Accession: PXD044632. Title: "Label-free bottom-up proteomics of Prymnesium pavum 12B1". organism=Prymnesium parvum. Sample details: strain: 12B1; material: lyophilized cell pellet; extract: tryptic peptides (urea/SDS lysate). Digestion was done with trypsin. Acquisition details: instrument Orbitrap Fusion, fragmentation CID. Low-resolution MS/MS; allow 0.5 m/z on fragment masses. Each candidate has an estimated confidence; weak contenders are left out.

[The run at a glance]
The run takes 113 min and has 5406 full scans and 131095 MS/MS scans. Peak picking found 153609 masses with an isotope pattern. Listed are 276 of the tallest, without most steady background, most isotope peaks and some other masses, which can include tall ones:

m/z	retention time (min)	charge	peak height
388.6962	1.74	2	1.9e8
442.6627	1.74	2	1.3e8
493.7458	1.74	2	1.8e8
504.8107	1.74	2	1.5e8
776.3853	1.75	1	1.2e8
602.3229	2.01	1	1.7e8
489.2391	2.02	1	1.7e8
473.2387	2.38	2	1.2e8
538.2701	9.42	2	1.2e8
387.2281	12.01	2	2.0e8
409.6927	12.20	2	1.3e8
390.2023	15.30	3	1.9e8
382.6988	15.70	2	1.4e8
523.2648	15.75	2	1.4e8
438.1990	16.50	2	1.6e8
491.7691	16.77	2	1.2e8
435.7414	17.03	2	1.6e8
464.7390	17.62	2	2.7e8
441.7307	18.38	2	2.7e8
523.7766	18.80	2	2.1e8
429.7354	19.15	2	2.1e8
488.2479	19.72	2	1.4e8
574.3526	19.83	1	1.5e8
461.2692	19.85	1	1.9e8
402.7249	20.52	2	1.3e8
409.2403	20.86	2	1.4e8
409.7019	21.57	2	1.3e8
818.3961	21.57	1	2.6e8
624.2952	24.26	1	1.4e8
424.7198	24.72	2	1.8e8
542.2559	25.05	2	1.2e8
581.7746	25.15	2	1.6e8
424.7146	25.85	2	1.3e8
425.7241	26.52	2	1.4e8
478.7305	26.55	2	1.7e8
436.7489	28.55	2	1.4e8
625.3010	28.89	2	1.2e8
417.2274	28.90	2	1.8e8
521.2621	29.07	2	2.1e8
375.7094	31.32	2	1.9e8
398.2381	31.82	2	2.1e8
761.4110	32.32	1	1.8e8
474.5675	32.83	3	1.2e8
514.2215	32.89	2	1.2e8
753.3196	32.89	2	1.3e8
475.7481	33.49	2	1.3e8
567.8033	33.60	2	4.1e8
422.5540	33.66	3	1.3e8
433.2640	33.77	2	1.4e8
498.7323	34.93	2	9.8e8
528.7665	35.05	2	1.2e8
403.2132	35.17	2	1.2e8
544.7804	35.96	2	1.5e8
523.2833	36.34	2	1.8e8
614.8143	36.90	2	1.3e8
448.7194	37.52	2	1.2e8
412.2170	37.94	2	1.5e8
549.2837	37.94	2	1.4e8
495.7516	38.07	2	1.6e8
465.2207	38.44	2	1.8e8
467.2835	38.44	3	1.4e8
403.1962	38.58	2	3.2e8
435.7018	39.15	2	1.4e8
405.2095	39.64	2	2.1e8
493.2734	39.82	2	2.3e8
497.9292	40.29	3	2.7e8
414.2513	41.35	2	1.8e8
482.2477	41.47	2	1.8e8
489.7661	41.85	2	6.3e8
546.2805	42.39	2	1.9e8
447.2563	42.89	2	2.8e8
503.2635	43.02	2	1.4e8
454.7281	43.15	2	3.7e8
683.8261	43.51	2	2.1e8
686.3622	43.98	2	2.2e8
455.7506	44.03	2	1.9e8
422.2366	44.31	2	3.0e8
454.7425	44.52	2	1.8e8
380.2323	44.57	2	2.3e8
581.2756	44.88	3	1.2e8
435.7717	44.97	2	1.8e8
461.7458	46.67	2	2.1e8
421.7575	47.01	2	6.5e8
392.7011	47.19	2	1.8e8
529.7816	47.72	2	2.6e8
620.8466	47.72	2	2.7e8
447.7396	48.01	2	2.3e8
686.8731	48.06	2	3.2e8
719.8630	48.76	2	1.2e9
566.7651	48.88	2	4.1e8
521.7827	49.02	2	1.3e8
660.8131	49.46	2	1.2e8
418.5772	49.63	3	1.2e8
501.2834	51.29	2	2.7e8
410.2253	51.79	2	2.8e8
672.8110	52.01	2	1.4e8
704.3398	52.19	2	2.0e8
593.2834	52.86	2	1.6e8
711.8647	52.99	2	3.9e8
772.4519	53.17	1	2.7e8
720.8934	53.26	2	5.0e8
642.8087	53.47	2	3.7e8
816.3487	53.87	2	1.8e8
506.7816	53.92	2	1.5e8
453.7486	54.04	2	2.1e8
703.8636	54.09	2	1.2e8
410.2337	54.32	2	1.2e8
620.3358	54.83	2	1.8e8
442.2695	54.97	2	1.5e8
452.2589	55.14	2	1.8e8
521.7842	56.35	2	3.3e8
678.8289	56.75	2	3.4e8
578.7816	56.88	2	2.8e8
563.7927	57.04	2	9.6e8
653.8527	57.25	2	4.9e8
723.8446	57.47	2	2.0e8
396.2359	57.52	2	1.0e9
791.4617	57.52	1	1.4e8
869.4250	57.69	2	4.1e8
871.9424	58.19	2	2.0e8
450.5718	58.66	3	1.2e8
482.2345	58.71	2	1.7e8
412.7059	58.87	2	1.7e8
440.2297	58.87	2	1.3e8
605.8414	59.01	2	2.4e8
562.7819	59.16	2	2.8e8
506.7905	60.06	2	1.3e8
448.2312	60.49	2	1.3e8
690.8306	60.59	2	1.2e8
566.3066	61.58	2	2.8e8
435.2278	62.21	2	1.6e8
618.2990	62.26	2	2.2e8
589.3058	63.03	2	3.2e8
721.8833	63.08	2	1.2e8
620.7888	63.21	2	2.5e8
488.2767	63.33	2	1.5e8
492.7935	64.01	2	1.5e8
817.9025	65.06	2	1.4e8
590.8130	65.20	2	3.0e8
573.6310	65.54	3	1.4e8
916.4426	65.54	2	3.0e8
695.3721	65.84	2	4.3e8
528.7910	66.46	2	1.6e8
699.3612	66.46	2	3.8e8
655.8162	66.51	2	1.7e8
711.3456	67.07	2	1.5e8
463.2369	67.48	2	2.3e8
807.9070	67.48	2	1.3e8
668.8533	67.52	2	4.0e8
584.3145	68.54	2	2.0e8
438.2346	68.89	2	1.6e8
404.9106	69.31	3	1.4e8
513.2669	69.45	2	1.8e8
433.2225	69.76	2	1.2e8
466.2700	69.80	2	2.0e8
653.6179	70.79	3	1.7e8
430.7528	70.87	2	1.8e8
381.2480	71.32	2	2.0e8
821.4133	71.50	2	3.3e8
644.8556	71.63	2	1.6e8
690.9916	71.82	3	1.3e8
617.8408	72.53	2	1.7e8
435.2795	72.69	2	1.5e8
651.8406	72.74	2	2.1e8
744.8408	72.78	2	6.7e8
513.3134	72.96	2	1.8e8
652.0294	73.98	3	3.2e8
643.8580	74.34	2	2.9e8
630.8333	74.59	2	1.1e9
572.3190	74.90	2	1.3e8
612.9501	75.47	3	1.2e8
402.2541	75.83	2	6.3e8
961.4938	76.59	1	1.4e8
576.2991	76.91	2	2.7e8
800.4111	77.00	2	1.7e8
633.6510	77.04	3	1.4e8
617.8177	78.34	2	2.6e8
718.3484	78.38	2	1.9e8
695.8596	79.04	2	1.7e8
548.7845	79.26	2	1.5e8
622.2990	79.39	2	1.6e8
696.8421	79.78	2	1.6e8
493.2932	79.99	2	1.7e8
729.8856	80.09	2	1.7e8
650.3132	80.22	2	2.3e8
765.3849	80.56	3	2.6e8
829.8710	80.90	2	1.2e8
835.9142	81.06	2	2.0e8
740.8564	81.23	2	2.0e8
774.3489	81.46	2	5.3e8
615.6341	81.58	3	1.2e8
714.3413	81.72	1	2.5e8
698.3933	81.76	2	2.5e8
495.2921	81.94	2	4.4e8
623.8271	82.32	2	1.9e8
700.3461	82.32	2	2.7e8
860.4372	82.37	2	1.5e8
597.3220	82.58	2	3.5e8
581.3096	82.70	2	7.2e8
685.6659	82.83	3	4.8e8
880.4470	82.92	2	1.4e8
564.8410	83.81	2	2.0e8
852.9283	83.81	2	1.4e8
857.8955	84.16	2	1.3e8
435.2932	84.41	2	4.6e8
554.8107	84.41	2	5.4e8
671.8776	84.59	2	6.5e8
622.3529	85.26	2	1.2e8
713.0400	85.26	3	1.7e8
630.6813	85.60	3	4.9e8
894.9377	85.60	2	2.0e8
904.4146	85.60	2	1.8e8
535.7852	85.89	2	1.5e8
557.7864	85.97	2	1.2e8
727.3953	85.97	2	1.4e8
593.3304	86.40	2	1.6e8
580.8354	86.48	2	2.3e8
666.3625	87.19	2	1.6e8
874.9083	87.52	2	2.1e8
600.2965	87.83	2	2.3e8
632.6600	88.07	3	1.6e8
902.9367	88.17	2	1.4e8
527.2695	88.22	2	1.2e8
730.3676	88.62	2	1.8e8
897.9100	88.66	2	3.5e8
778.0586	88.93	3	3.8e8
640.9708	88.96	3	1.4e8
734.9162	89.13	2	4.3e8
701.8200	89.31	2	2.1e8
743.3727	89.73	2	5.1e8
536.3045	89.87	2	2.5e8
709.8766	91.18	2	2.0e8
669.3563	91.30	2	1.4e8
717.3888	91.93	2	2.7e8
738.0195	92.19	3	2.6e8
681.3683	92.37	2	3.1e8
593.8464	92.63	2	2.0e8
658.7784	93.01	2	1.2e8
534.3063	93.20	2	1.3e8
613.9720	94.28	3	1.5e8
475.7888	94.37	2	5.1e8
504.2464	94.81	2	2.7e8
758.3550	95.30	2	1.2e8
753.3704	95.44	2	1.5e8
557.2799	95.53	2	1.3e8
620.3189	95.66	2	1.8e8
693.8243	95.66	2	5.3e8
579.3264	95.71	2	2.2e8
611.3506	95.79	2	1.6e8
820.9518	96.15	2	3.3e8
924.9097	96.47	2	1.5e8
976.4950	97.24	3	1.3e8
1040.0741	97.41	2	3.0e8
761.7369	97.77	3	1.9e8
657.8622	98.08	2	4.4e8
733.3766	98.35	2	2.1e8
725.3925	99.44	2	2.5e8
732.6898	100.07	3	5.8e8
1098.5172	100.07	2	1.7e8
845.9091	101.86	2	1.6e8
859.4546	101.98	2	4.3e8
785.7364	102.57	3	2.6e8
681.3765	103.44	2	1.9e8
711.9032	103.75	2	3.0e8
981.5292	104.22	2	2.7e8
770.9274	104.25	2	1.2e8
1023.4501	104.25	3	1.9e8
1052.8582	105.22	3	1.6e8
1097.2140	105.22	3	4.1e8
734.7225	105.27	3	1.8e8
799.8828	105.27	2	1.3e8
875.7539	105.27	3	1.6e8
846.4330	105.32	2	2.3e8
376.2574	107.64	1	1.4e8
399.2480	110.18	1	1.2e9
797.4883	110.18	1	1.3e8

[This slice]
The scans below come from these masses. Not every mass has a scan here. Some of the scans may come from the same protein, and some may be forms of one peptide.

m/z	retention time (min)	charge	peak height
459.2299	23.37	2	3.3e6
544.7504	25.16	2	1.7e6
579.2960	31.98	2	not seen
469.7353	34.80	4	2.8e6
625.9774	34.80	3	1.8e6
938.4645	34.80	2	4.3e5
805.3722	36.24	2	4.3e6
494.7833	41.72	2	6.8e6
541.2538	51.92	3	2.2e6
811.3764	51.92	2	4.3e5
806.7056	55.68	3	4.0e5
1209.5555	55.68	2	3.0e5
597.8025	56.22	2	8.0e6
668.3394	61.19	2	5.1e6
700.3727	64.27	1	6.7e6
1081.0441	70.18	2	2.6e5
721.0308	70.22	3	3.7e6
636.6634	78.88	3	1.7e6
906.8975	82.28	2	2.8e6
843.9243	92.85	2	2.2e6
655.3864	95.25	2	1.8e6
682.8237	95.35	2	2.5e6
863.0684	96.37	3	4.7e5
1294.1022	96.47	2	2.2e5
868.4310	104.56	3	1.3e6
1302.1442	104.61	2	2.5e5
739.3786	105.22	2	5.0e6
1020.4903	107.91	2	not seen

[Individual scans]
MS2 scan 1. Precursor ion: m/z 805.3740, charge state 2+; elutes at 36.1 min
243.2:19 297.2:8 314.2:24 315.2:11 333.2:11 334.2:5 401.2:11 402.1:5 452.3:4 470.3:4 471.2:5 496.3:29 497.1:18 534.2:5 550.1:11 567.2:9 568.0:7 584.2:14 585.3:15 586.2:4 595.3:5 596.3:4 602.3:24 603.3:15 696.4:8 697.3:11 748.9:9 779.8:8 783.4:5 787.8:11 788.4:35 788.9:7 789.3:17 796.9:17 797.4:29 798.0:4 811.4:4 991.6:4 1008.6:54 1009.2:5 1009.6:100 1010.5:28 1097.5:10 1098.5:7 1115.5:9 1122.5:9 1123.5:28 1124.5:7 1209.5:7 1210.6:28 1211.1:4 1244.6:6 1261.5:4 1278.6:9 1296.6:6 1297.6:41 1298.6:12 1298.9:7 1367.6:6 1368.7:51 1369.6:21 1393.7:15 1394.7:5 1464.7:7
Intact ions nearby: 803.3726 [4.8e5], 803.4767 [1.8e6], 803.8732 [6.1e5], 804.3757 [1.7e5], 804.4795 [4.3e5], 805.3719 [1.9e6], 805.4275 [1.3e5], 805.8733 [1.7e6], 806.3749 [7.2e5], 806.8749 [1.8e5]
Ranked matches:
* NQASSNPTNTVYDAK | 0.99
Protein: Uncharacterized protein (AB1Y20_001834, A0AB34K8Y4)
Annotated peaks:
* 333.2 = y3 +DAK
* 496.3 = y4 +Y
* 595.3 = y5 +V
* 696.4 = y6 +T
* 1008.6 = y9 +PTN
* 1122.5 = y10 +N
* 1209.5 = y11 +S
* 1296.6 = y12 +S
* 1367.6 = y13 +A
* 243.2 = b2 +NQ
* 314.2 = b3 +A
* 401.2 = b4 +S
* 602.3 = b6 +SN
* 991.6 = y9-NH3
* 1278.6 = y12-H2O
* 297.2 = b3-NH3
* 470.3 = b5-H2O
* 471.2 = b5-NH3
* 584.2 = b6-H2O
* 585.3 = b6-NH3
* 783.4 = b8-NH3
* 1097.5 = b11-NH3
* 586.2 = b6-NH3 isotope
* 1098.5 = b11-NH3 isotope

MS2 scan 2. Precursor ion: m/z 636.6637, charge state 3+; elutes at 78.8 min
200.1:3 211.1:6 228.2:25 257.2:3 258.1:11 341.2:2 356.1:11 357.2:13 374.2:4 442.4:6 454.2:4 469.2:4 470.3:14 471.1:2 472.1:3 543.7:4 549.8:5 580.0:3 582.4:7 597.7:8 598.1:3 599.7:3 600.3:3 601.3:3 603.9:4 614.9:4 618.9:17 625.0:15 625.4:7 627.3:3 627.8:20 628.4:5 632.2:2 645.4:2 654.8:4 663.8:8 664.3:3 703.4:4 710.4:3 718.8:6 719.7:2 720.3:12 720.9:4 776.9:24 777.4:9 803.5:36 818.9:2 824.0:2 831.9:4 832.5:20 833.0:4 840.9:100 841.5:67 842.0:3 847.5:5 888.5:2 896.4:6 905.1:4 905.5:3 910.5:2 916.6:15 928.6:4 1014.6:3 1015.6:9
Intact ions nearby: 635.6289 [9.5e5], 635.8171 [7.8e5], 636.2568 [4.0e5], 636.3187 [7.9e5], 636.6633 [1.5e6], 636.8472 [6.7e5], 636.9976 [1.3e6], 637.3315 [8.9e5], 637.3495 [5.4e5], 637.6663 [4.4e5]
Ranked matches:
* VQQLLQEYFNGKEPSK | 0.99
Protein: Uncharacterized protein (AB1Y20_001834, A0AB34K8Y4)
Annotated peaks:
* 645.4 = y6
* 357.2 = y9+++ +YFN
* 663.8 = y11++ +QE
* 720.3 = y12++ +L
* 776.9 = y13++ +L
* 840.9 = y14++ +Q
* 905.1 = y15++ +Q
* 228.2 = b2 +VQ
* 356.1 = b3 +Q
* 469.2 = b4 +L
* 582.4 = b5 +L
* 710.4 = b6 +Q
* 628.4 = y6-NH3
* 200.1 = a2

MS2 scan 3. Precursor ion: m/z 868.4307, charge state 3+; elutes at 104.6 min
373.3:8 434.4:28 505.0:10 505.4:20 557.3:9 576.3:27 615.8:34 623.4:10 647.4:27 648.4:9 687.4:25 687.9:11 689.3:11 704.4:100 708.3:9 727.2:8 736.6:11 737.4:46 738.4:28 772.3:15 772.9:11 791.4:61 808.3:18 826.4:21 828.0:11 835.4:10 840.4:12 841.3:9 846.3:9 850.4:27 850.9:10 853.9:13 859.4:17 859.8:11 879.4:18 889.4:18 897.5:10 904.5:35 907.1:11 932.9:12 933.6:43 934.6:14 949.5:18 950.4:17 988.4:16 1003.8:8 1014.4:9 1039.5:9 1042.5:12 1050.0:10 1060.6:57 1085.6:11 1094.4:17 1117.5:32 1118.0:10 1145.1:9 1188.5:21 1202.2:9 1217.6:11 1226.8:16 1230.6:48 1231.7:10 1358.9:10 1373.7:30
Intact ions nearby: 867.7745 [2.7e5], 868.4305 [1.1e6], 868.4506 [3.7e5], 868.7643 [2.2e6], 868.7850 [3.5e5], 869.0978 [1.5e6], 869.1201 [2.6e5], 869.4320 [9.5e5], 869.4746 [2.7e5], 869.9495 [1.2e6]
Ranked matches:
* SINPDEAVAYGAAVQGGVLSGAAADATK | 0.99
Protein: Uncharacterized protein (AB1Y20_001834, A0AB34K8Y4)
Annotated peaks:
* 434.4 = y4
* 505.4 = y5 +A
* 576.3 = y6 +A
* 647.4 = y7 +A
* 704.4 = y8 +G
* 791.4 = y9 +S
* 904.5 = y10 +L
* 623.4 = y14++
* 708.3 = y16++ +AV
* 853.9 = y19++ +YGA
* 1145.1 = y25++
* 1202.2 = y26++ +N
* 826.4 = b8
* 897.5 = b9 +A
* 1188.5 = b12 +YGA
* 850.4 = b18++
* 907.1 = b19++ +L
* 1050.0 = b23++
* 1085.6 = b24++ +A
* 687.4 = y8-NH3
* 879.4 = b9-H2O
* 772.3 = y18++ or b16++
* 1042.5 = b10-H2O or y12-H2O
* 1060.6 = y12 or b10
* 1117.5 = b11 or y13
* 648.4 = y7 isotope

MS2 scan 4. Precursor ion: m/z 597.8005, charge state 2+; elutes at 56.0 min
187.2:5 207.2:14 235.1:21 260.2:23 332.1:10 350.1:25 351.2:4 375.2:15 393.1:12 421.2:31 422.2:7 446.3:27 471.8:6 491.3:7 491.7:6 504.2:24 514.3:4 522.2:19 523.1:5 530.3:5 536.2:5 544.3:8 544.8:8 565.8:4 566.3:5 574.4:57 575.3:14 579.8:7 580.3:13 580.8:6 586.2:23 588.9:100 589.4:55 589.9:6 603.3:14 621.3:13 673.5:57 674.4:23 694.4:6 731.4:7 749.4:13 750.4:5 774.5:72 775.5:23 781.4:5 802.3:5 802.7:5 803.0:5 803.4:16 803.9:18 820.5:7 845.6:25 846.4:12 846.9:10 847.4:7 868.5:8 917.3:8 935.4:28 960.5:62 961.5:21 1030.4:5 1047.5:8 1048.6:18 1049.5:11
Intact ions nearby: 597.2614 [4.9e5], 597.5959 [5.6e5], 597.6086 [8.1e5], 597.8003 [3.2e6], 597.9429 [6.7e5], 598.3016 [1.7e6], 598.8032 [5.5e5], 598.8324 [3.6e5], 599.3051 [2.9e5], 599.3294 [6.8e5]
Ranked matches:
* FSDATVQADIK | 0.99
Protein: Uncharacterized protein (AB1Y20_001834, A0AB34K8Y4)
Annotated peaks:
* 260.2 = y2 +IK
* 375.2 = y3 +D
* 446.3 = y4 +A
* 574.4 = y5 +Q
* 673.5 = y6 +V
* 774.5 = y7 +T
* 845.6 = y8 +A
* 960.5 = y9 +D
* 1047.5 = y10 +S
* 235.1 = b2 +FS
* 350.1 = b3 +D
* 421.2 = b4 +A
* 522.2 = b5 +T
* 621.3 = b6 +V
* 749.4 = b7 +Q
* 820.5 = b8 +A
* 935.4 = b9 +D
* 1048.6 = b10 +I
* 471.8 = y9-H2O++
* 332.1 = b3-H2O
* 504.2 = b5-H2O
* 603.3 = b6-H2O
* 731.4 = b7-H2O
* 802.3 = b8-H2O
* 803.4 = b8-NH3
* 207.2 = a2
* 393.1 = a4
* 588.9 = prec-H2O++
* 351.2 = b3 isotope
* 422.2 = b4 isotope
* 523.1 = b5 isotope
* 575.3 = y5 isotope
* 674.4 = y6 isotope
* 750.4 = b7 isotope
* 775.5 = y7 isotope
* 846.4 = y8 isotope
* 961.5 = y9 isotope
* 1049.5 = b10 isotope

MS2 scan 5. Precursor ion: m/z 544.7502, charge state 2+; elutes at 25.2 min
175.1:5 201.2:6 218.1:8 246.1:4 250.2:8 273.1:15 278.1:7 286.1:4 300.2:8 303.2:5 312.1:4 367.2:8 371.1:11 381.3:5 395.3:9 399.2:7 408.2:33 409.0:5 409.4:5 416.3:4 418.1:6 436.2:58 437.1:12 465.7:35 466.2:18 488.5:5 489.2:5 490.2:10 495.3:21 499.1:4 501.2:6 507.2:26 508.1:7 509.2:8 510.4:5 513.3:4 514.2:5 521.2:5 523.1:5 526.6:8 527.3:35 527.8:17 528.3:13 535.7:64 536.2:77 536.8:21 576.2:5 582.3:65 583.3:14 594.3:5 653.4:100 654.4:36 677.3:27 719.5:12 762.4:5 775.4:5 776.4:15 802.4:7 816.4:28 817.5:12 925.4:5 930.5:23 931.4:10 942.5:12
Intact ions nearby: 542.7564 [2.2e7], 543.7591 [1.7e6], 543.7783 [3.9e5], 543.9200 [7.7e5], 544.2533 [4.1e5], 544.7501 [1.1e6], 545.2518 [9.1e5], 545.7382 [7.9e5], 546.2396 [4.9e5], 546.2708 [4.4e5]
Ranked matches:
* ASNYASNYAK | 0.99
Protein: PH domain-containing protein (AB1Y20_015106, A0AB34JZF2)
Annotated peaks:
* 218.1 = y2 +AK
* 381.3 = y3 +Y
* 495.3 = y4 +N
* 582.3 = y5 +S
* 653.4 = y6 +A
* 816.4 = y7 +Y
* 930.5 = y8 +N
* 465.7 = y8++
* 509.2 = y9++ +S
* 273.1 = b3 +ASN
* 436.2 = b4 +Y
* 507.2 = b5 +A
* 594.3 = b6 +S
* 942.5 = b9 +NYA
* 201.2 = y2-NH3
* 418.1 = b4-H2O
* 489.2 = b5-H2O
* 490.2 = b5-NH3
* 576.2 = b6-H2O
* 925.4 = b9-NH3
* 408.2 = a4
* 536.2 = prec-H2O++
* 437.1 = b4 isotope
* 508.1 = b5 isotope
* 583.3 = y5 isotope
* 654.4 = y6 isotope
* 817.5 = y7 isotope
* 931.4 = y8 isotope

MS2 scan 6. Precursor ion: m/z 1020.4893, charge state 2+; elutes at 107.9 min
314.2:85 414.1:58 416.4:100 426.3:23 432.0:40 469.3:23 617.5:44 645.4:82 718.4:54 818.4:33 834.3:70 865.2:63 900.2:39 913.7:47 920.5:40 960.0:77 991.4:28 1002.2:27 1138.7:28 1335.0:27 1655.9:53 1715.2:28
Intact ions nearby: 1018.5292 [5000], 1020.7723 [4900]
Ranked matches: no peptide assigned

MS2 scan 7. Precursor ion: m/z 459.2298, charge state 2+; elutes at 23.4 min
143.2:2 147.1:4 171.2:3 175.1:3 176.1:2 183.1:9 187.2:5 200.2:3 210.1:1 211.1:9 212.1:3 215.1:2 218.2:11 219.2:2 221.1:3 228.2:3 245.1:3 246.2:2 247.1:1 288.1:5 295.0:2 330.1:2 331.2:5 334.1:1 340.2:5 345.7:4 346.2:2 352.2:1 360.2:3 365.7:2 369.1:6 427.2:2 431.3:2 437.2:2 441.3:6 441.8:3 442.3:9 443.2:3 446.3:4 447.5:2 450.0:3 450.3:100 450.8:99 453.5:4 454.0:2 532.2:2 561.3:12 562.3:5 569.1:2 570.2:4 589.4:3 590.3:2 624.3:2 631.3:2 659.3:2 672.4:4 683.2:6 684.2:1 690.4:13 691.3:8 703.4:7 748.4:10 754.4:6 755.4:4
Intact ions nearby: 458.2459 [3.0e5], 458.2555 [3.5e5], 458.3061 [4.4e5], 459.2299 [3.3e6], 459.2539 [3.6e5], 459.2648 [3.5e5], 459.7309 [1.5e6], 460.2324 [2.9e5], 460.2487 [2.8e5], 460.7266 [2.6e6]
Ranked matches:
* QVEDDIAK | 0.99
Protein: Uncharacterized protein (AB1Y20_014378, A0AB34IGV5)
Annotated peaks:
* 147.1 = y1 +K
* 218.2 = y2 +A
* 331.2 = y3 +I
* 446.3 = y4 +D
* 561.3 = y5 +D
* 690.4 = y6 +E
* 228.2 = b2 +QV
* 211.1 = b2-NH3
* 340.2 = b3-NH3
* 570.2 = b5-NH3
* 754.4 = b7-NH3
* 450.3 = prec-H2O++
* 562.3 = y5 isotope
* 691.3 = y6 isotope
* 755.4 = b7-NH3 isotope

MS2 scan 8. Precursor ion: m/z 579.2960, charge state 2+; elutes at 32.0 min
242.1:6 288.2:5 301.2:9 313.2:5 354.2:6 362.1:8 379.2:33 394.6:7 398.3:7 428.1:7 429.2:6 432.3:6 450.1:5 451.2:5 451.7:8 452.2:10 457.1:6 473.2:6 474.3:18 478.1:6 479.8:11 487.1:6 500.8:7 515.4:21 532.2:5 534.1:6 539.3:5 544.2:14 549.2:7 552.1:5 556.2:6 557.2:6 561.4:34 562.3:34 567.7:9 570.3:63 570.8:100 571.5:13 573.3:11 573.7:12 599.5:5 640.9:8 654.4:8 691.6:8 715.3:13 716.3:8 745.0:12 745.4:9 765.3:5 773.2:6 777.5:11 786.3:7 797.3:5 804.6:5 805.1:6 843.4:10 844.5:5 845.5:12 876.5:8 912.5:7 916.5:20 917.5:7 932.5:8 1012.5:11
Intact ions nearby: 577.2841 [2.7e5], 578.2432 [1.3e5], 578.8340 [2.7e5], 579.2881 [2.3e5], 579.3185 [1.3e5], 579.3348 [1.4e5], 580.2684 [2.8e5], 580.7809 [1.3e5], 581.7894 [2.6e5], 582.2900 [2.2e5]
Ranked matches:
* QLENAQGEIR | 0.80
Protein: Uncharacterized protein (AB1Y20_000107, A0AB34K785), if the peptide is right
Annotated peaks:
* 288.2 = y2 +IR
* 474.3 = y4 +GE
* 916.5 = y8
* 515.4 = y9++ +L
* 242.1 = b2 +QL
* 556.2 = b5 +ENA
* 1012.5 = y9-NH3
* 354.2 = b3-NH3
* 539.3 = b5-NH3
* 570.3 = prec-H2O++
* 917.5 = y8 isotope

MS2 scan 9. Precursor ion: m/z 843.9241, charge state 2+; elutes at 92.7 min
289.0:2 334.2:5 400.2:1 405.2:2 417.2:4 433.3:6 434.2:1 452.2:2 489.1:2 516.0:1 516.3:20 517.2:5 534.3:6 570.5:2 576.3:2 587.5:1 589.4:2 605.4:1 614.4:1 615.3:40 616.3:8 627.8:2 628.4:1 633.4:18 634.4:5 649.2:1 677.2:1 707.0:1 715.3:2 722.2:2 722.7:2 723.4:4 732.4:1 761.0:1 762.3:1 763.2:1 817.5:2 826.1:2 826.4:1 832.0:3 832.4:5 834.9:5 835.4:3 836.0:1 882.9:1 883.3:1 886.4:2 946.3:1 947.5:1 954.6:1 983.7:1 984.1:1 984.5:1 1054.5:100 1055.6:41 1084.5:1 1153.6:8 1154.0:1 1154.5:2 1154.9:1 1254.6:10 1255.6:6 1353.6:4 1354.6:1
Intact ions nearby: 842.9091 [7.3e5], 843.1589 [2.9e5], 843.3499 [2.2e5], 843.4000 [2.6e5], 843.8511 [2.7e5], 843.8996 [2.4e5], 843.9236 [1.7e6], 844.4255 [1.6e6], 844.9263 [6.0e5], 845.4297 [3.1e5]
Ranked matches:
* YAVVTVPAYFSDAQR | 0.99
Protein: Uncharacterized protein (AB1Y20_001834, A0AB34K8Y4)
Annotated peaks:
* 576.3 = y5
* 723.4 = y6 +F
* 886.4 = y7 +Y
* 1054.5 = y9 +PA
* 1153.6 = y10 +V
* 1254.6 = y11 +T
* 1353.6 = y12 +V
* 334.2 = b3 +YAV
* 433.3 = b4 +V
* 534.3 = b5 +T
* 633.4 = b6 +V
* 516.3 = b5-H2O
* 615.3 = b6-H2O
* 405.2 = a4
* 834.9 = prec-H2O++
* 434.2 = b4 isotope
* 616.3 = b6-H2O isotope
* 634.4 = b6 isotope
* 1055.6 = y9 isotope
* 1255.6 = y11 isotope
* 1354.6 = y12 isotope

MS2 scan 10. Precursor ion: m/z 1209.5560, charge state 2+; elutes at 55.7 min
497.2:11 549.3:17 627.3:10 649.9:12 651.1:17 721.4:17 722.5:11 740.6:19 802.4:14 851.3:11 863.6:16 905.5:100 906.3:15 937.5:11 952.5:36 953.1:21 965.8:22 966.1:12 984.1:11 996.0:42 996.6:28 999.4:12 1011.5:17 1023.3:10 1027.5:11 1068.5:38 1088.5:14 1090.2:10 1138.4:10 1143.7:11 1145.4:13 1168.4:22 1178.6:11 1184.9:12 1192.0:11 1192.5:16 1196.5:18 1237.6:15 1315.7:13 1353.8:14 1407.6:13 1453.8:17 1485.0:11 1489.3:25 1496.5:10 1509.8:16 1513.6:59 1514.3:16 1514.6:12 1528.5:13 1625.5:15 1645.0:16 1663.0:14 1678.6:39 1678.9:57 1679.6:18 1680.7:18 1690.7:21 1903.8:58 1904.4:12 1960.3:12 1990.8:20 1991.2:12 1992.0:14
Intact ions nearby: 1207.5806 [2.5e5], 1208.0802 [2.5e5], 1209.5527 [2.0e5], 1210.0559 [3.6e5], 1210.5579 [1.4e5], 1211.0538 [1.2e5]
Ranked matches:
* NELASPQPQEQQYPSATSSAER | 0.99
Protein: PH domain-containing protein (AB1Y20_015106, A0AB34JZF2)
Annotated peaks:
* 549.3 = y5
* 721.4 = y7 +AT
* 905.5 = y9 +PS
* 1068.5 = y10 +Y
* 1196.5 = y11 +Q
* 1453.8 = y13 +EQ
* 1678.9 = y15 +PQ
* 1903.8 = y17 +PQ
* 952.5 = y17++
* 1990.8 = y18 +S
* 996.0 = y18++
* 740.6 = b7
* 1513.6 = b13
* 1178.6 = y11-H2O
* 497.2 = b5-H2O
* 937.5 = a9

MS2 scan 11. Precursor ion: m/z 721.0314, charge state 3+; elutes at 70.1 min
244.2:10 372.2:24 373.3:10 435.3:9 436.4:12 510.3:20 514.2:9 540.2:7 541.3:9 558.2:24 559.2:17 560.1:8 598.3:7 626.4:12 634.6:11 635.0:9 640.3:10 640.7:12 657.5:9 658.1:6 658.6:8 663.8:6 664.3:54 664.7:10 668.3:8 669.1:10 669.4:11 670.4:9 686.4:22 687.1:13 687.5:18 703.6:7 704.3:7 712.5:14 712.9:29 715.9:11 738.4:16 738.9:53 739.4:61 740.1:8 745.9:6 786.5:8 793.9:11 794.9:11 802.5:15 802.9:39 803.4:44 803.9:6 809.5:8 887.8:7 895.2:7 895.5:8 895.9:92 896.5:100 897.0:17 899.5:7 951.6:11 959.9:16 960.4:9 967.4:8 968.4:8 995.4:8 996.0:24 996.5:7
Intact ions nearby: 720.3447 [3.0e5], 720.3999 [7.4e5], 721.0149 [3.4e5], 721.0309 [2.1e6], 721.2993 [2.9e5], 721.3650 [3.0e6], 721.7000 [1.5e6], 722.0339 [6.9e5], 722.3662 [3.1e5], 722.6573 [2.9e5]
Ranked matches:
* TAAQWQPQALVSANGGAPTHR | 0.90
Protein: Uncharacterized protein (AB1Y20_014378, A0AB34IGV5)
Annotated peaks:
* 510.3 = y4
* 809.5 = y8
* 967.4 = y10 +SA
* 738.4 = y15++
* 802.9 = y16++ +Q
* 895.9 = y17++ +W
* 959.9 = y18++ +Q
* 640.3 = y18+++
* 995.4 = y19++ +A
* 663.8 = y19+++
* 244.2 = b3 +TAA
* 372.2 = b4 +Q
* 558.2 = b5 +W
* 686.4 = b6 +Q
* 540.2 = b5-H2O
* 541.3 = b5-NH3

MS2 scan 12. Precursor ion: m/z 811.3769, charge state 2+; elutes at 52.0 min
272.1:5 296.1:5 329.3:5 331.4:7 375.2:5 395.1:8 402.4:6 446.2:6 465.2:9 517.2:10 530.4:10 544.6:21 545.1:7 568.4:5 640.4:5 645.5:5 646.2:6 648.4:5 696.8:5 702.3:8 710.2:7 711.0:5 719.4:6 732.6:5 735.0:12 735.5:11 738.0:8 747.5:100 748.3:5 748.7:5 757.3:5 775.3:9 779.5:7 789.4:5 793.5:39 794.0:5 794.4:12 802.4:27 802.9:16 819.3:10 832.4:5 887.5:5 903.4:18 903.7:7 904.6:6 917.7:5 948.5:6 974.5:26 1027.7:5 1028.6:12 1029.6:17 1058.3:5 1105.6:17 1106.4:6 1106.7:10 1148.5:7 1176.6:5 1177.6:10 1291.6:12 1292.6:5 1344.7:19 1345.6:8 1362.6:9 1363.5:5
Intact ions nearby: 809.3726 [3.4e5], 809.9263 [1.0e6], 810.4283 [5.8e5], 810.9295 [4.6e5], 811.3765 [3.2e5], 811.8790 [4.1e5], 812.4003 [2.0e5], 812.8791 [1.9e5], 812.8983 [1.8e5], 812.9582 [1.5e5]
Ranked matches:
* AMQDAMAEEDKAALK | 0.99
Protein: Uncharacterized protein (AB1Y20_001834, A0AB34K8Y4)
Annotated peaks:
* 402.4 = y4
* 530.4 = y5 +K
* 645.5 = y6 +D
* 903.4 = y8 +EE
* 974.5 = y9 +A
* 1105.6 = y10 +M
* 1176.6 = y11 +A
* 1291.6 = y12 +D
* 446.2 = b4
* 517.2 = b5 +A
* 648.4 = b6 +M
* 719.4 = b7 +A
* 1362.6 = b13
* 702.3 = b7-NH3
* 1344.7 = b13-H2O
* 802.4 = prec-H2O++
* 1106.4 = y10 isotope
* 1292.6 = y12 isotope
* 1363.5 = b13 isotope

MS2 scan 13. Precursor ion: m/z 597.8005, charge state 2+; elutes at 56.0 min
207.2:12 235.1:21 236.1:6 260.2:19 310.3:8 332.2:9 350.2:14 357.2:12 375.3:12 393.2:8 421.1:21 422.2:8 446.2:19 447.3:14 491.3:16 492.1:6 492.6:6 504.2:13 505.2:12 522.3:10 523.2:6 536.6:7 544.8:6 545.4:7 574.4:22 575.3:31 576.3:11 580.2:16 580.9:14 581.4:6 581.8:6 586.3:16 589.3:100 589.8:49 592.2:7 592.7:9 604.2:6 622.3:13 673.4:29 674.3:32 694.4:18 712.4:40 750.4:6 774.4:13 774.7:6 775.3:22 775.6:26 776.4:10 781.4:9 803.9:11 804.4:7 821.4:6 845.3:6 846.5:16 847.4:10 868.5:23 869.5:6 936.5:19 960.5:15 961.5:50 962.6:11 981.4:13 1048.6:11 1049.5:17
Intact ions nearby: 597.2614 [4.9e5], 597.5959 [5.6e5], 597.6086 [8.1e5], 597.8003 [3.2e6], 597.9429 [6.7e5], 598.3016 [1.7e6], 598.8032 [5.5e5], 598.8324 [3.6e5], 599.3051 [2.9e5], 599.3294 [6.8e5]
Same precursor as scan 4 and at about the same time. Recurring here: scan 4's b10, y2, y3, y4, y5, y6, y7 and y9.
Ranked matches:
* FSDATVQADIK | 0.99
Protein: Uncharacterized protein (AB1Y20_001834, A0AB34K8Y4)
Annotated peaks:
* 260.2 = y2 +IK
* 375.3 = y3 +D
* 446.2 = y4 +A
* 574.4 = y5 +Q
* 673.4 = y6 +V
* 774.4 = y7 +T
* 960.5 = y9 +DA
* 235.1 = b2 +FS
* 350.2 = b3 +D
* 421.1 = b4 +A
* 522.3 = b5 +T
* 1048.6 = b10
* 357.2 = y3-H2O
* 332.2 = b3-H2O
* 504.2 = b5-H2O
* 604.2 = b6-NH3
* 207.2 = a2
* 393.2 = a4
* 422.2 = b4 isotope

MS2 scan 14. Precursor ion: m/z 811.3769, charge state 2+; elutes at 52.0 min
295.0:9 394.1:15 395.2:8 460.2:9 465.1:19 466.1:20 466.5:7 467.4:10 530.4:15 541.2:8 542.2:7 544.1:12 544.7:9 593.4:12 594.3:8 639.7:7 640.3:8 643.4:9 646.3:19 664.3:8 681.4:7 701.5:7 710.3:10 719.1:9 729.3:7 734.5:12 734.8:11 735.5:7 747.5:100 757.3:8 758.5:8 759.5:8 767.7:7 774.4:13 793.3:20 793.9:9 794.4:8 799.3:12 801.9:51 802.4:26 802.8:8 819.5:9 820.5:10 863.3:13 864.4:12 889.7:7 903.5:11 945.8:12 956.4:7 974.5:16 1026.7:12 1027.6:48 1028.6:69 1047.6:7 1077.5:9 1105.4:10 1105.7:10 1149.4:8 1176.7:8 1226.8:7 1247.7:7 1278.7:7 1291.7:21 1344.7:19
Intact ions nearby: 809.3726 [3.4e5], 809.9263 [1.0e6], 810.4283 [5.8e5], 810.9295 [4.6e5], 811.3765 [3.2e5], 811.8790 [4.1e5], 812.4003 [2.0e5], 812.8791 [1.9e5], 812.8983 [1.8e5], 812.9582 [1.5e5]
Same precursor as scan 12 and at about the same time. Shared peaks include that scan's y5, y8, y9, y10, y11 and y12.
Ranked matches:
* AMQDAMAEEDKAALK | 0.99
Protein: Uncharacterized protein (AB1Y20_001834, A0AB34K8Y4)
Annotated peaks:
* 530.4 = y5
* 774.4 = y7 +ED
* 903.5 = y8 +E
* 974.5 = y9 +A
* 1105.7 = y10 +M
* 1176.7 = y11 +A
* 1291.7 = y12 +D
* 710.3 = y13++ +Q
* 646.3 = y12++ or b12++
* 802.4 = prec-H2O++

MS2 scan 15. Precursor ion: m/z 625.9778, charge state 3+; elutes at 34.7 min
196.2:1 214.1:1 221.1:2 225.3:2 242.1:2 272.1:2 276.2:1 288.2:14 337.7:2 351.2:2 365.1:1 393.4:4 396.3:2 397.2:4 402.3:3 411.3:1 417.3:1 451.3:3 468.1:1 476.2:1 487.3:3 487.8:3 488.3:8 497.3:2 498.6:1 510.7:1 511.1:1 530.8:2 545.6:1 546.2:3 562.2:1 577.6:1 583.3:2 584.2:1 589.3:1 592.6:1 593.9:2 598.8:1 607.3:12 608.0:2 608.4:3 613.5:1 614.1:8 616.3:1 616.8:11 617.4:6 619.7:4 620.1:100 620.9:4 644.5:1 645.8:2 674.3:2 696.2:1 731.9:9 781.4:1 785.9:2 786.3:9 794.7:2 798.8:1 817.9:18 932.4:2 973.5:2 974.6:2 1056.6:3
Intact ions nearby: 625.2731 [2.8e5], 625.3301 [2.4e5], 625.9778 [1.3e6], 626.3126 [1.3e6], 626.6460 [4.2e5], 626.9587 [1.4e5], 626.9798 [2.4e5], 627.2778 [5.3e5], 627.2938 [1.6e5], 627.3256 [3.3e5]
Ranked matches:
* QIGDATTEKEEKEELR | 0.99
Protein: Uncharacterized protein (AB1Y20_014378, A0AB34IGV5)
Annotated peaks:
* 288.2 = y2 +LR
* 546.2 = y4 +EE
* 402.3 = y6++ +EK
* 530.8 = y8++ +KE
* 731.9 = y12++
* 817.9 = y14++ +GD
* 794.7 = b14++
* 396.3 = b4-H2O
* 785.9 = b14-H2O++
* 620.1 = prec-H2O+++

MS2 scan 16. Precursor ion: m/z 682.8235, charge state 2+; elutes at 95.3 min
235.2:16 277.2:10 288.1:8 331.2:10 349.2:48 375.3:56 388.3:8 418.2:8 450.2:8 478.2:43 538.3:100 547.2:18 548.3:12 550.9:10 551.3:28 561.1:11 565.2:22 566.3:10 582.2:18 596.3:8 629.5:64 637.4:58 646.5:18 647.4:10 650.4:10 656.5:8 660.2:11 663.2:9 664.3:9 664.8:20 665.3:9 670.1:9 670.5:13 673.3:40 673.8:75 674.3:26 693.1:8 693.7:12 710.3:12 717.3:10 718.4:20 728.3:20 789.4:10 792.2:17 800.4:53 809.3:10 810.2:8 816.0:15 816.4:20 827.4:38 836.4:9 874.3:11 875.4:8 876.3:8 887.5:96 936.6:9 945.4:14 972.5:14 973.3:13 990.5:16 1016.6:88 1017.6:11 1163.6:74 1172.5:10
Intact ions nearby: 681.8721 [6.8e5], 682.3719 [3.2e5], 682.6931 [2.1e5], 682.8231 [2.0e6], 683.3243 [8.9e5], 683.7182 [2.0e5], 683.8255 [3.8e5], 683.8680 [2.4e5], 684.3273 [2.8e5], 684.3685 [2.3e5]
Ranked matches:
* NSFESYVYSLR | 0.99
Protein: Uncharacterized protein (AB1Y20_001834, A0AB34K8Y4)
Annotated peaks:
* 288.1 = y2 +LR
* 375.3 = y3 +S
* 538.3 = y4 +Y
* 637.4 = y5 +V
* 800.4 = y6 +Y
* 887.5 = y7 +S
* 1016.6 = y8 +E
* 1163.6 = y9 +F
* 349.2 = b3 +NSF
* 478.2 = b4 +E
* 565.2 = b5 +S
* 728.3 = b6 +Y
* 827.4 = b7 +V
* 990.5 = b8 +Y
* 331.2 = b3-H2O
* 547.2 = b5-H2O
* 710.3 = b6-H2O
* 809.3 = b7-H2O
* 972.5 = b8-H2O
* 1172.5 = b10-H2O
* 450.2 = a4
* 673.8 = prec-H2O++
* 566.3 = b5 isotope
* 1017.6 = y8 isotope

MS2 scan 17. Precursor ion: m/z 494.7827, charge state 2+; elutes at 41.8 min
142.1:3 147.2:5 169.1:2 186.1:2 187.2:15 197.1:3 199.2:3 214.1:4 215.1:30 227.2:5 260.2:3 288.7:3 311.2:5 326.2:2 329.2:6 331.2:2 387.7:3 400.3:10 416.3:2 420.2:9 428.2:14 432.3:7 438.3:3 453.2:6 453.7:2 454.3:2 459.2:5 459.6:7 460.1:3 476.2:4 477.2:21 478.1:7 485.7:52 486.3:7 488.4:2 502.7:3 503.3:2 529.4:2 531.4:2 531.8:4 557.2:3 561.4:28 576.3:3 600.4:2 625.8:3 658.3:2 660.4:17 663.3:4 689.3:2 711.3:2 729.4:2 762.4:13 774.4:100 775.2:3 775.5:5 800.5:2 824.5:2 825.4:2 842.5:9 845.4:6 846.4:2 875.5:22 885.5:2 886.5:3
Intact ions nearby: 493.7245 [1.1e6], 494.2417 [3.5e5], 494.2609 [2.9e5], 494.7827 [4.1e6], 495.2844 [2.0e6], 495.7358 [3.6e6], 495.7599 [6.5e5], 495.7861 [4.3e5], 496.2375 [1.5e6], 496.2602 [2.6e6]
Ranked matches:
* ITNVETAIK | 0.99
Protein: Uncharacterized protein (AB1Y20_014378, A0AB34IGV5)
Annotated peaks:
* 147.2 = y1 +K
* 260.2 = y2 +I
* 331.2 = y3 +A
* 432.3 = y4 +T
* 561.4 = y5 +E
* 660.4 = y6 +V
* 774.4 = y7 +N
* 875.5 = y8 +T
* 438.3 = y8++
* 215.1 = b2 +IT
* 329.2 = b3 +N
* 428.2 = b4 +V
* 557.2 = b5 +E
* 729.4 = b7 +TA
* 842.5 = b8 +I
* 197.1 = b2-H2O
* 311.2 = b3-H2O
* 711.3 = b7-H2O
* 824.5 = b8-H2O
* 187.2 = a2
* 400.3 = a4
* 485.7 = prec-H2O++

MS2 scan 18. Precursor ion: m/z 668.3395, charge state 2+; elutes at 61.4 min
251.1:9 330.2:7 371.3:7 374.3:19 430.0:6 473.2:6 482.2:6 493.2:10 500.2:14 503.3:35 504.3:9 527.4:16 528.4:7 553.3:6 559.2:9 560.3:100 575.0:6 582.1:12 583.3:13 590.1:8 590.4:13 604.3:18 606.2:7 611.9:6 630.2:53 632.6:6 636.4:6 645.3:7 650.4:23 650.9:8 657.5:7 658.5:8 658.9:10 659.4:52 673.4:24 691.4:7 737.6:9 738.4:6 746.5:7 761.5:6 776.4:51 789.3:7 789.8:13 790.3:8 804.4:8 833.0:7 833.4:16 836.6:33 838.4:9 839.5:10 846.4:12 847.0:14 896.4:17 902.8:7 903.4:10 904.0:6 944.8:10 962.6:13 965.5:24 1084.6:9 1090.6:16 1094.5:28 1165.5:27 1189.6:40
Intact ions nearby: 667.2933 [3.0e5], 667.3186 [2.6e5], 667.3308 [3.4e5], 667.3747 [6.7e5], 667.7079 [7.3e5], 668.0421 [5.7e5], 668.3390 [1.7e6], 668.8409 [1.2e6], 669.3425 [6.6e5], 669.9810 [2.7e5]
Ranked matches:
* AVAEEYLGEQVK | 0.99
Protein: Uncharacterized protein (AB1Y20_001834, A0AB34K8Y4)
Annotated peaks:
* 374.3 = y3 +QVK
* 503.3 = y4 +E
* 560.3 = y5 +G
* 673.4 = y6 +L
* 836.6 = y7 +Y
* 965.5 = y8 +E
* 1094.5 = y9 +E
* 1165.5 = y10 +A
* 583.3 = y10++
* 371.3 = b4
* 500.2 = b5 +E
* 776.4 = b7 +YL
* 833.4 = b8 +G
* 962.6 = b9 +E
* 1090.6 = b10 +Q
* 1189.6 = b11 +V
* 482.2 = b5-H2O
* 645.3 = b6-H2O
* 659.4 = prec-H2O++
* 504.3 = y4 isotope

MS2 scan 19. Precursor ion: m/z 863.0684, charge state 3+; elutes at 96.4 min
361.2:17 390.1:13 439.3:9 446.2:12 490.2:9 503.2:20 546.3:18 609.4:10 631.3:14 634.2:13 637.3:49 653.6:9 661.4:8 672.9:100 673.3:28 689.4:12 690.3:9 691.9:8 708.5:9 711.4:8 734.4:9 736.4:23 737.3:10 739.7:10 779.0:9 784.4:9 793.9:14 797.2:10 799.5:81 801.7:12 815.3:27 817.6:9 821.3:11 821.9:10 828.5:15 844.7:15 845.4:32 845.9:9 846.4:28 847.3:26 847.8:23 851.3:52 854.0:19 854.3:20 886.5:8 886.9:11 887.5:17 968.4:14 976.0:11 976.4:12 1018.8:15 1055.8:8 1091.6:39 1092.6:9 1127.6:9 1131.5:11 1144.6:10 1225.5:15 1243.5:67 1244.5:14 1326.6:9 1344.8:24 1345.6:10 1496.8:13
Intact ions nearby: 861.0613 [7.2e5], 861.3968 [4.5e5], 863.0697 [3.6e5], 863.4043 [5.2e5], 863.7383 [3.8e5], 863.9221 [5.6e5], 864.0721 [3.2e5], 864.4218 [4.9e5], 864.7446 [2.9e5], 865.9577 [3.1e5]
Ranked matches:
* SQTFSTYADNQPGVNIQVFEGER | 0.99
Protein: Uncharacterized protein (AB1Y20_001834, A0AB34K8Y4)
Annotated peaks:
* 361.2 = y3 +GER
* 490.2 = y4 +E
* 637.3 = y5 +F
* 736.4 = y6 +V
* 1091.6 = y9 +NIQ
* 546.3 = y9++
* 1344.8 = y12 +PGV
* 672.9 = y12++
* 793.9 = y14++ +NQ
* 851.3 = y15++ +D
* 886.9 = y16++ +A
* 968.4 = y17++ +Y
* 815.3 = b7
* 1243.5 = b11
* 1496.8 = b14 +PGV
* 976.0 = b18++
* 446.2 = b4-H2O
* 737.3 = y6 isotope
* 1092.6 = y9 isotope
* 1244.5 = b11 isotope
* 1345.6 = y12 isotope

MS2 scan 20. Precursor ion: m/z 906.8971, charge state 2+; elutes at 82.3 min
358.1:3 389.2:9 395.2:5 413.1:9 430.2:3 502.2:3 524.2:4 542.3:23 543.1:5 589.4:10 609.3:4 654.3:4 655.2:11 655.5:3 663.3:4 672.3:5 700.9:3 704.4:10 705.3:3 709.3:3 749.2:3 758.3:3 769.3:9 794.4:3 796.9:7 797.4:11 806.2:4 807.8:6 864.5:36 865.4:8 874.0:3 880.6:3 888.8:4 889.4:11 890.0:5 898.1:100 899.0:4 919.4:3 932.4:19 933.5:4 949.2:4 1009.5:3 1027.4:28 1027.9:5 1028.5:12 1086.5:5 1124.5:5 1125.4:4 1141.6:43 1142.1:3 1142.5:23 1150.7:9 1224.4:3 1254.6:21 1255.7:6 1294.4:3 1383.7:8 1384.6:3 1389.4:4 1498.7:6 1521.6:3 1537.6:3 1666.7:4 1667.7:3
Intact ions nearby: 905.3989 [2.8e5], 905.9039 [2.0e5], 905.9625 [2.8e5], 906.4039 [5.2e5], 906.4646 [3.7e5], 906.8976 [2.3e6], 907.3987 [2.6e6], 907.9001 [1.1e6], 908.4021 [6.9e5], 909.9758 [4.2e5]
Ranked matches:
* QGEDELNYC[Carbamidomethyl]DSLLEK | 0.99
Protein: Uncharacterized protein (AB1Y20_014378, A0AB34IGV5)
Annotated peaks:
* 389.2 = y3 +LEK
* 502.2 = y4 +L
* 589.4 = y5 +S
* 704.4 = y6 +D
* 864.5 = y7 +C[Carbamidomethyl]
* 1027.4 = y8 +Y
* 1141.6 = y9 +N
* 1254.6 = y10 +L
* 1383.7 = y11 +E
* 1498.7 = y12 +D
* 430.2 = b4
* 672.3 = b6 +EL
* 1224.4 = b10
* 1537.6 = b13 +SLL
* 1666.7 = b14 +E
* 1009.5 = y8-H2O
* 1124.5 = y9-NH3
* 413.1 = b4-NH3
* 542.3 = b5-NH3
* 654.3 = b6-H2O
* 655.2 = b6-NH3
* 769.3 = b7-NH3
* 932.4 = b8-NH3
* 1294.4 = b11-NH3
* 758.3 = a7
* 898.1 = prec-H2O++
* 543.1 = b5-NH3 isotope
* 705.3 = y6 isotope
* 865.4 = y7 isotope
* 933.5 = b8-NH3 isotope
* 1125.4 = y9-NH3 isotope
* 1255.7 = y10 isotope
* 1384.6 = y11 isotope

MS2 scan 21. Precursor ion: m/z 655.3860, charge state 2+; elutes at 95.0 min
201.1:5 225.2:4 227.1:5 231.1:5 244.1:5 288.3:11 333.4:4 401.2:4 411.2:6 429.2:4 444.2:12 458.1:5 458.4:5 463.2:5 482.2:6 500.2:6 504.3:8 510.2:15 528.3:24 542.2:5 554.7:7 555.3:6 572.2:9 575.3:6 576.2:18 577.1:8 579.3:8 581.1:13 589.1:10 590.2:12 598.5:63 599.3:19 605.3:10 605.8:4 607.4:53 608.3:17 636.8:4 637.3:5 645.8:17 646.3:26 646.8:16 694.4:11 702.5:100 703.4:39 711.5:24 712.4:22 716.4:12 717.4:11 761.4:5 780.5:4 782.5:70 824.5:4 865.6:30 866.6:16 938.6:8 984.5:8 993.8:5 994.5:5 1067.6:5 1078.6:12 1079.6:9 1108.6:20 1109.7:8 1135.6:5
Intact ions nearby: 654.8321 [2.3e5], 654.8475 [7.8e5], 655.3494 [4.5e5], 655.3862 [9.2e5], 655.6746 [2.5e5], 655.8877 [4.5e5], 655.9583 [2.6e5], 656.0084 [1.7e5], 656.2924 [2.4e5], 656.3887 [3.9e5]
Ranked matches:
* ELEGVAIPILQK | 0.99
Protein: Uncharacterized protein (AB1Y20_001834, A0AB34K8Y4)
Annotated peaks:
* 598.5 = y5
* 711.5 = y6 +I
* 782.5 = y7 +A
* 938.6 = y9 +GV
* 1067.6 = y10 +E
* 429.2 = b4
* 528.3 = b5 +V
* 712.4 = b7 +AI
* 225.2 = b2-H2O
* 411.2 = b4-H2O
* 510.2 = b5-H2O
* 694.4 = b7-H2O
* 401.2 = a4
* 500.2 = a5
* 646.3 = prec-H2O++

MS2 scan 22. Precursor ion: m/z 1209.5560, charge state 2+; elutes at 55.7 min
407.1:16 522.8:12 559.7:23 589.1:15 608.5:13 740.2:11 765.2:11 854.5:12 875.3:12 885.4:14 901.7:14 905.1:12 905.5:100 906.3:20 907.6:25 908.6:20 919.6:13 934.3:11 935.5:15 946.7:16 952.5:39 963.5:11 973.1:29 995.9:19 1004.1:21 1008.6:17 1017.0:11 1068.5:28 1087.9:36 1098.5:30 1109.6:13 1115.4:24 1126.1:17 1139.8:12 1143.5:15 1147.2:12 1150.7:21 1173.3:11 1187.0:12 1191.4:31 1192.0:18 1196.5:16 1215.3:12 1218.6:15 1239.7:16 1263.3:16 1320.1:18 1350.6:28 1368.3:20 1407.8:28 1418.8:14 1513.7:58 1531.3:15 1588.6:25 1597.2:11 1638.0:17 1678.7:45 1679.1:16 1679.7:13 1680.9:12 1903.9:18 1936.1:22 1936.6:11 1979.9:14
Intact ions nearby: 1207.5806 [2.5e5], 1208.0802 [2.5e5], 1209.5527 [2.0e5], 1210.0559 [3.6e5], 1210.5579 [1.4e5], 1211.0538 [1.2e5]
The same precursor as scan 10 and at about the same time. The peaks in common include that scan's b7, b13, y9, y10, y11, y15, y17 and y17++.
Ranked matches:
* NELASPQPQEQQYPSATSSAER | 0.90
Protein: PH domain-containing protein (AB1Y20_015106, A0AB34JZF2)
Annotated peaks:
* 905.5 = y9
* 1068.5 = y10 +Y
* 1196.5 = y11 +Q
* 1678.7 = y15
* 1903.9 = y17 +PQ
* 952.5 = y17++
* 1087.9 = y20++ +LAS
* 740.2 = b7
* 1350.6 = b12
* 1513.7 = b13 +Y

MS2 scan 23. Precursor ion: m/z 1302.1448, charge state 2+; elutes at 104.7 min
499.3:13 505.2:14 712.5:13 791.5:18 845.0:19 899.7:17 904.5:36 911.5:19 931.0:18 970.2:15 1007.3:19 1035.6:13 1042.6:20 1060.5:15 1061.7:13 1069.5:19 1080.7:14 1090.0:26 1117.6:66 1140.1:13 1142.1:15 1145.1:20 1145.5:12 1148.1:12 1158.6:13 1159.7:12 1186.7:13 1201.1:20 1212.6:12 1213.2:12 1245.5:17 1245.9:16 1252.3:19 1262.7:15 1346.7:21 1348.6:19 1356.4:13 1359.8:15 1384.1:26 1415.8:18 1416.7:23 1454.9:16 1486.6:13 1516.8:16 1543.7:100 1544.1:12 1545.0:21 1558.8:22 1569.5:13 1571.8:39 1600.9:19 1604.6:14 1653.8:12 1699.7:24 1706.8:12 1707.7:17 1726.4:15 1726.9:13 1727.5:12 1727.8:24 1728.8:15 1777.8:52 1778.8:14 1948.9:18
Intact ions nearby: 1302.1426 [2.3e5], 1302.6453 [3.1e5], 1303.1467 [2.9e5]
The same neutral mass as scan 3, in a different charge state and at about the same time. Shared peaks include that scan's y5, y9, y10 and y25++.
Ranked matches:
* SINPDEAVAYGAAVQGGVLSGAAADATK | 0.90
Protein: Uncharacterized protein (AB1Y20_001834, A0AB34K8Y4)
Annotated peaks:
* 505.2 = y5
* 791.5 = y9
* 904.5 = y10 +L
* 1245.5 = y14
* 1415.8 = y16 +AV
* 1706.8 = y19 +YGA
* 1777.8 = y20 +A
* 1145.1 = y25++
* 1600.9 = b17
* 1699.7 = b18 +V
* 499.3 = a5
* 1042.6 = b10-H2O or y12-H2O
* 1060.5 = b10 or y12
* 1117.6 = y13 or b11
* 1486.6 = b15 or y17
* 1543.7 = y18 or b16
* 1778.8 = y20 isotope

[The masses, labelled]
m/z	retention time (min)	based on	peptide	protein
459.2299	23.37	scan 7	QVEDDIAK	Uncharacterized protein (A0AB34IGV5)
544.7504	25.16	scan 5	ASNYASNYAK	PH domain-containing protein (A0AB34JZF2)
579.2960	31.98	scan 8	QLENAQGEIR (uncertain)	Uncharacterized protein (A0AB34K785), if the peptide is right
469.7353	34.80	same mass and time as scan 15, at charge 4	QIGDATTEKEEKEELR	Uncharacterized protein (A0AB34IGV5)
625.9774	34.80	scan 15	QIGDATTEKEEKEELR	Uncharacterized protein (A0AB34IGV5)
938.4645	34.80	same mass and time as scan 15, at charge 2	QIGDATTEKEEKEELR	Uncharacterized protein (A0AB34IGV5)
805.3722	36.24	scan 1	NQASSNPTNTVYDAK	Uncharacterized protein (A0AB34K8Y4)
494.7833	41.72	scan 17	ITNVETAIK	Uncharacterized protein (A0AB34IGV5)
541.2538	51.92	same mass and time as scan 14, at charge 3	AMQDAMAEEDKAALK	Uncharacterized protein (A0AB34K8Y4)
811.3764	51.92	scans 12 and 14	AMQDAMAEEDKAALK	Uncharacterized protein (A0AB34K8Y4)
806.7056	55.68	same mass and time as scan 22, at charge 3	NELASPQPQEQQYPSATSSAER	PH domain-containing protein (A0AB34JZF2)
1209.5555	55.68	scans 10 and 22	NELASPQPQEQQYPSATSSAER	PH domain-containing protein (A0AB34JZF2)
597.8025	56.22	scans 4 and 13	FSDATVQADIK	Uncharacterized protein (A0AB34K8Y4)
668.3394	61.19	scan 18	AVAEEYLGEQVK	Uncharacterized protein (A0AB34K8Y4)
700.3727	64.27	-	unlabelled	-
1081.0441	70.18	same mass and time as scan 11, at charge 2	TAAQWQPQALVSANGGAPTHR	Uncharacterized protein (A0AB34IGV5)
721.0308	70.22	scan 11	TAAQWQPQALVSANGGAPTHR	Uncharacterized protein (A0AB34IGV5)
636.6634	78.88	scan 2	VQQLLQEYFNGKEPSK	Uncharacterized protein (A0AB34K8Y4)
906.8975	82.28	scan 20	QGEDELNYC[Carbamidomethyl]DSLLEK	Uncharacterized protein (A0AB34IGV5)
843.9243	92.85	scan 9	YAVVTVPAYFSDAQR	Uncharacterized protein (A0AB34K8Y4)
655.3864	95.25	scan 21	ELEGVAIPILQK	Uncharacterized protein (A0AB34K8Y4)
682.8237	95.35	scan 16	NSFESYVYSLR	Uncharacterized protein (A0AB34K8Y4)
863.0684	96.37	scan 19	SQTFSTYADNQPGVNIQVFEGER	Uncharacterized protein (A0AB34K8Y4)
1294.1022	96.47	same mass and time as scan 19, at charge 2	SQTFSTYADNQPGVNIQVFEGER	Uncharacterized protein (A0AB34K8Y4)
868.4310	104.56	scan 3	SINPDEAVAYGAAVQGGVLSGAAADATK	Uncharacterized protein (A0AB34K8Y4)
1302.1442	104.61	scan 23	SINPDEAVAYGAAVQGGVLSGAAADATK	Uncharacterized protein (A0AB34K8Y4)
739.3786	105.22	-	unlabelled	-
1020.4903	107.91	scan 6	unlabelled	-

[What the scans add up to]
- Scans 1, 2, 3, 4, 9, 12, 13, 14, 16, 18, 19, 21 and 23: 10 peptides of Uncharacterized protein (AB1Y20_001834, A0AB34K8Y4). These scans cover residues 136-150, 157-167, 207-233, 424-467, 503-525, 618-628, 635-649 and 676-687 of its 712 residues.
- Scans 5, 10 and 22: 2 peptides of PH domain-containing protein (AB1Y20_015106, A0AB34JZF2). These scans cover residues 52-61 and 713-734 of its 745 residues.
- Scans 7, 11, 15, 17 and 20: 5 peptides of Uncharacterized protein (AB1Y20_014378, A0AB34IGV5). These scans cover residues 12-28, 39-54, 479-493 and 631-651 of its 668 residues.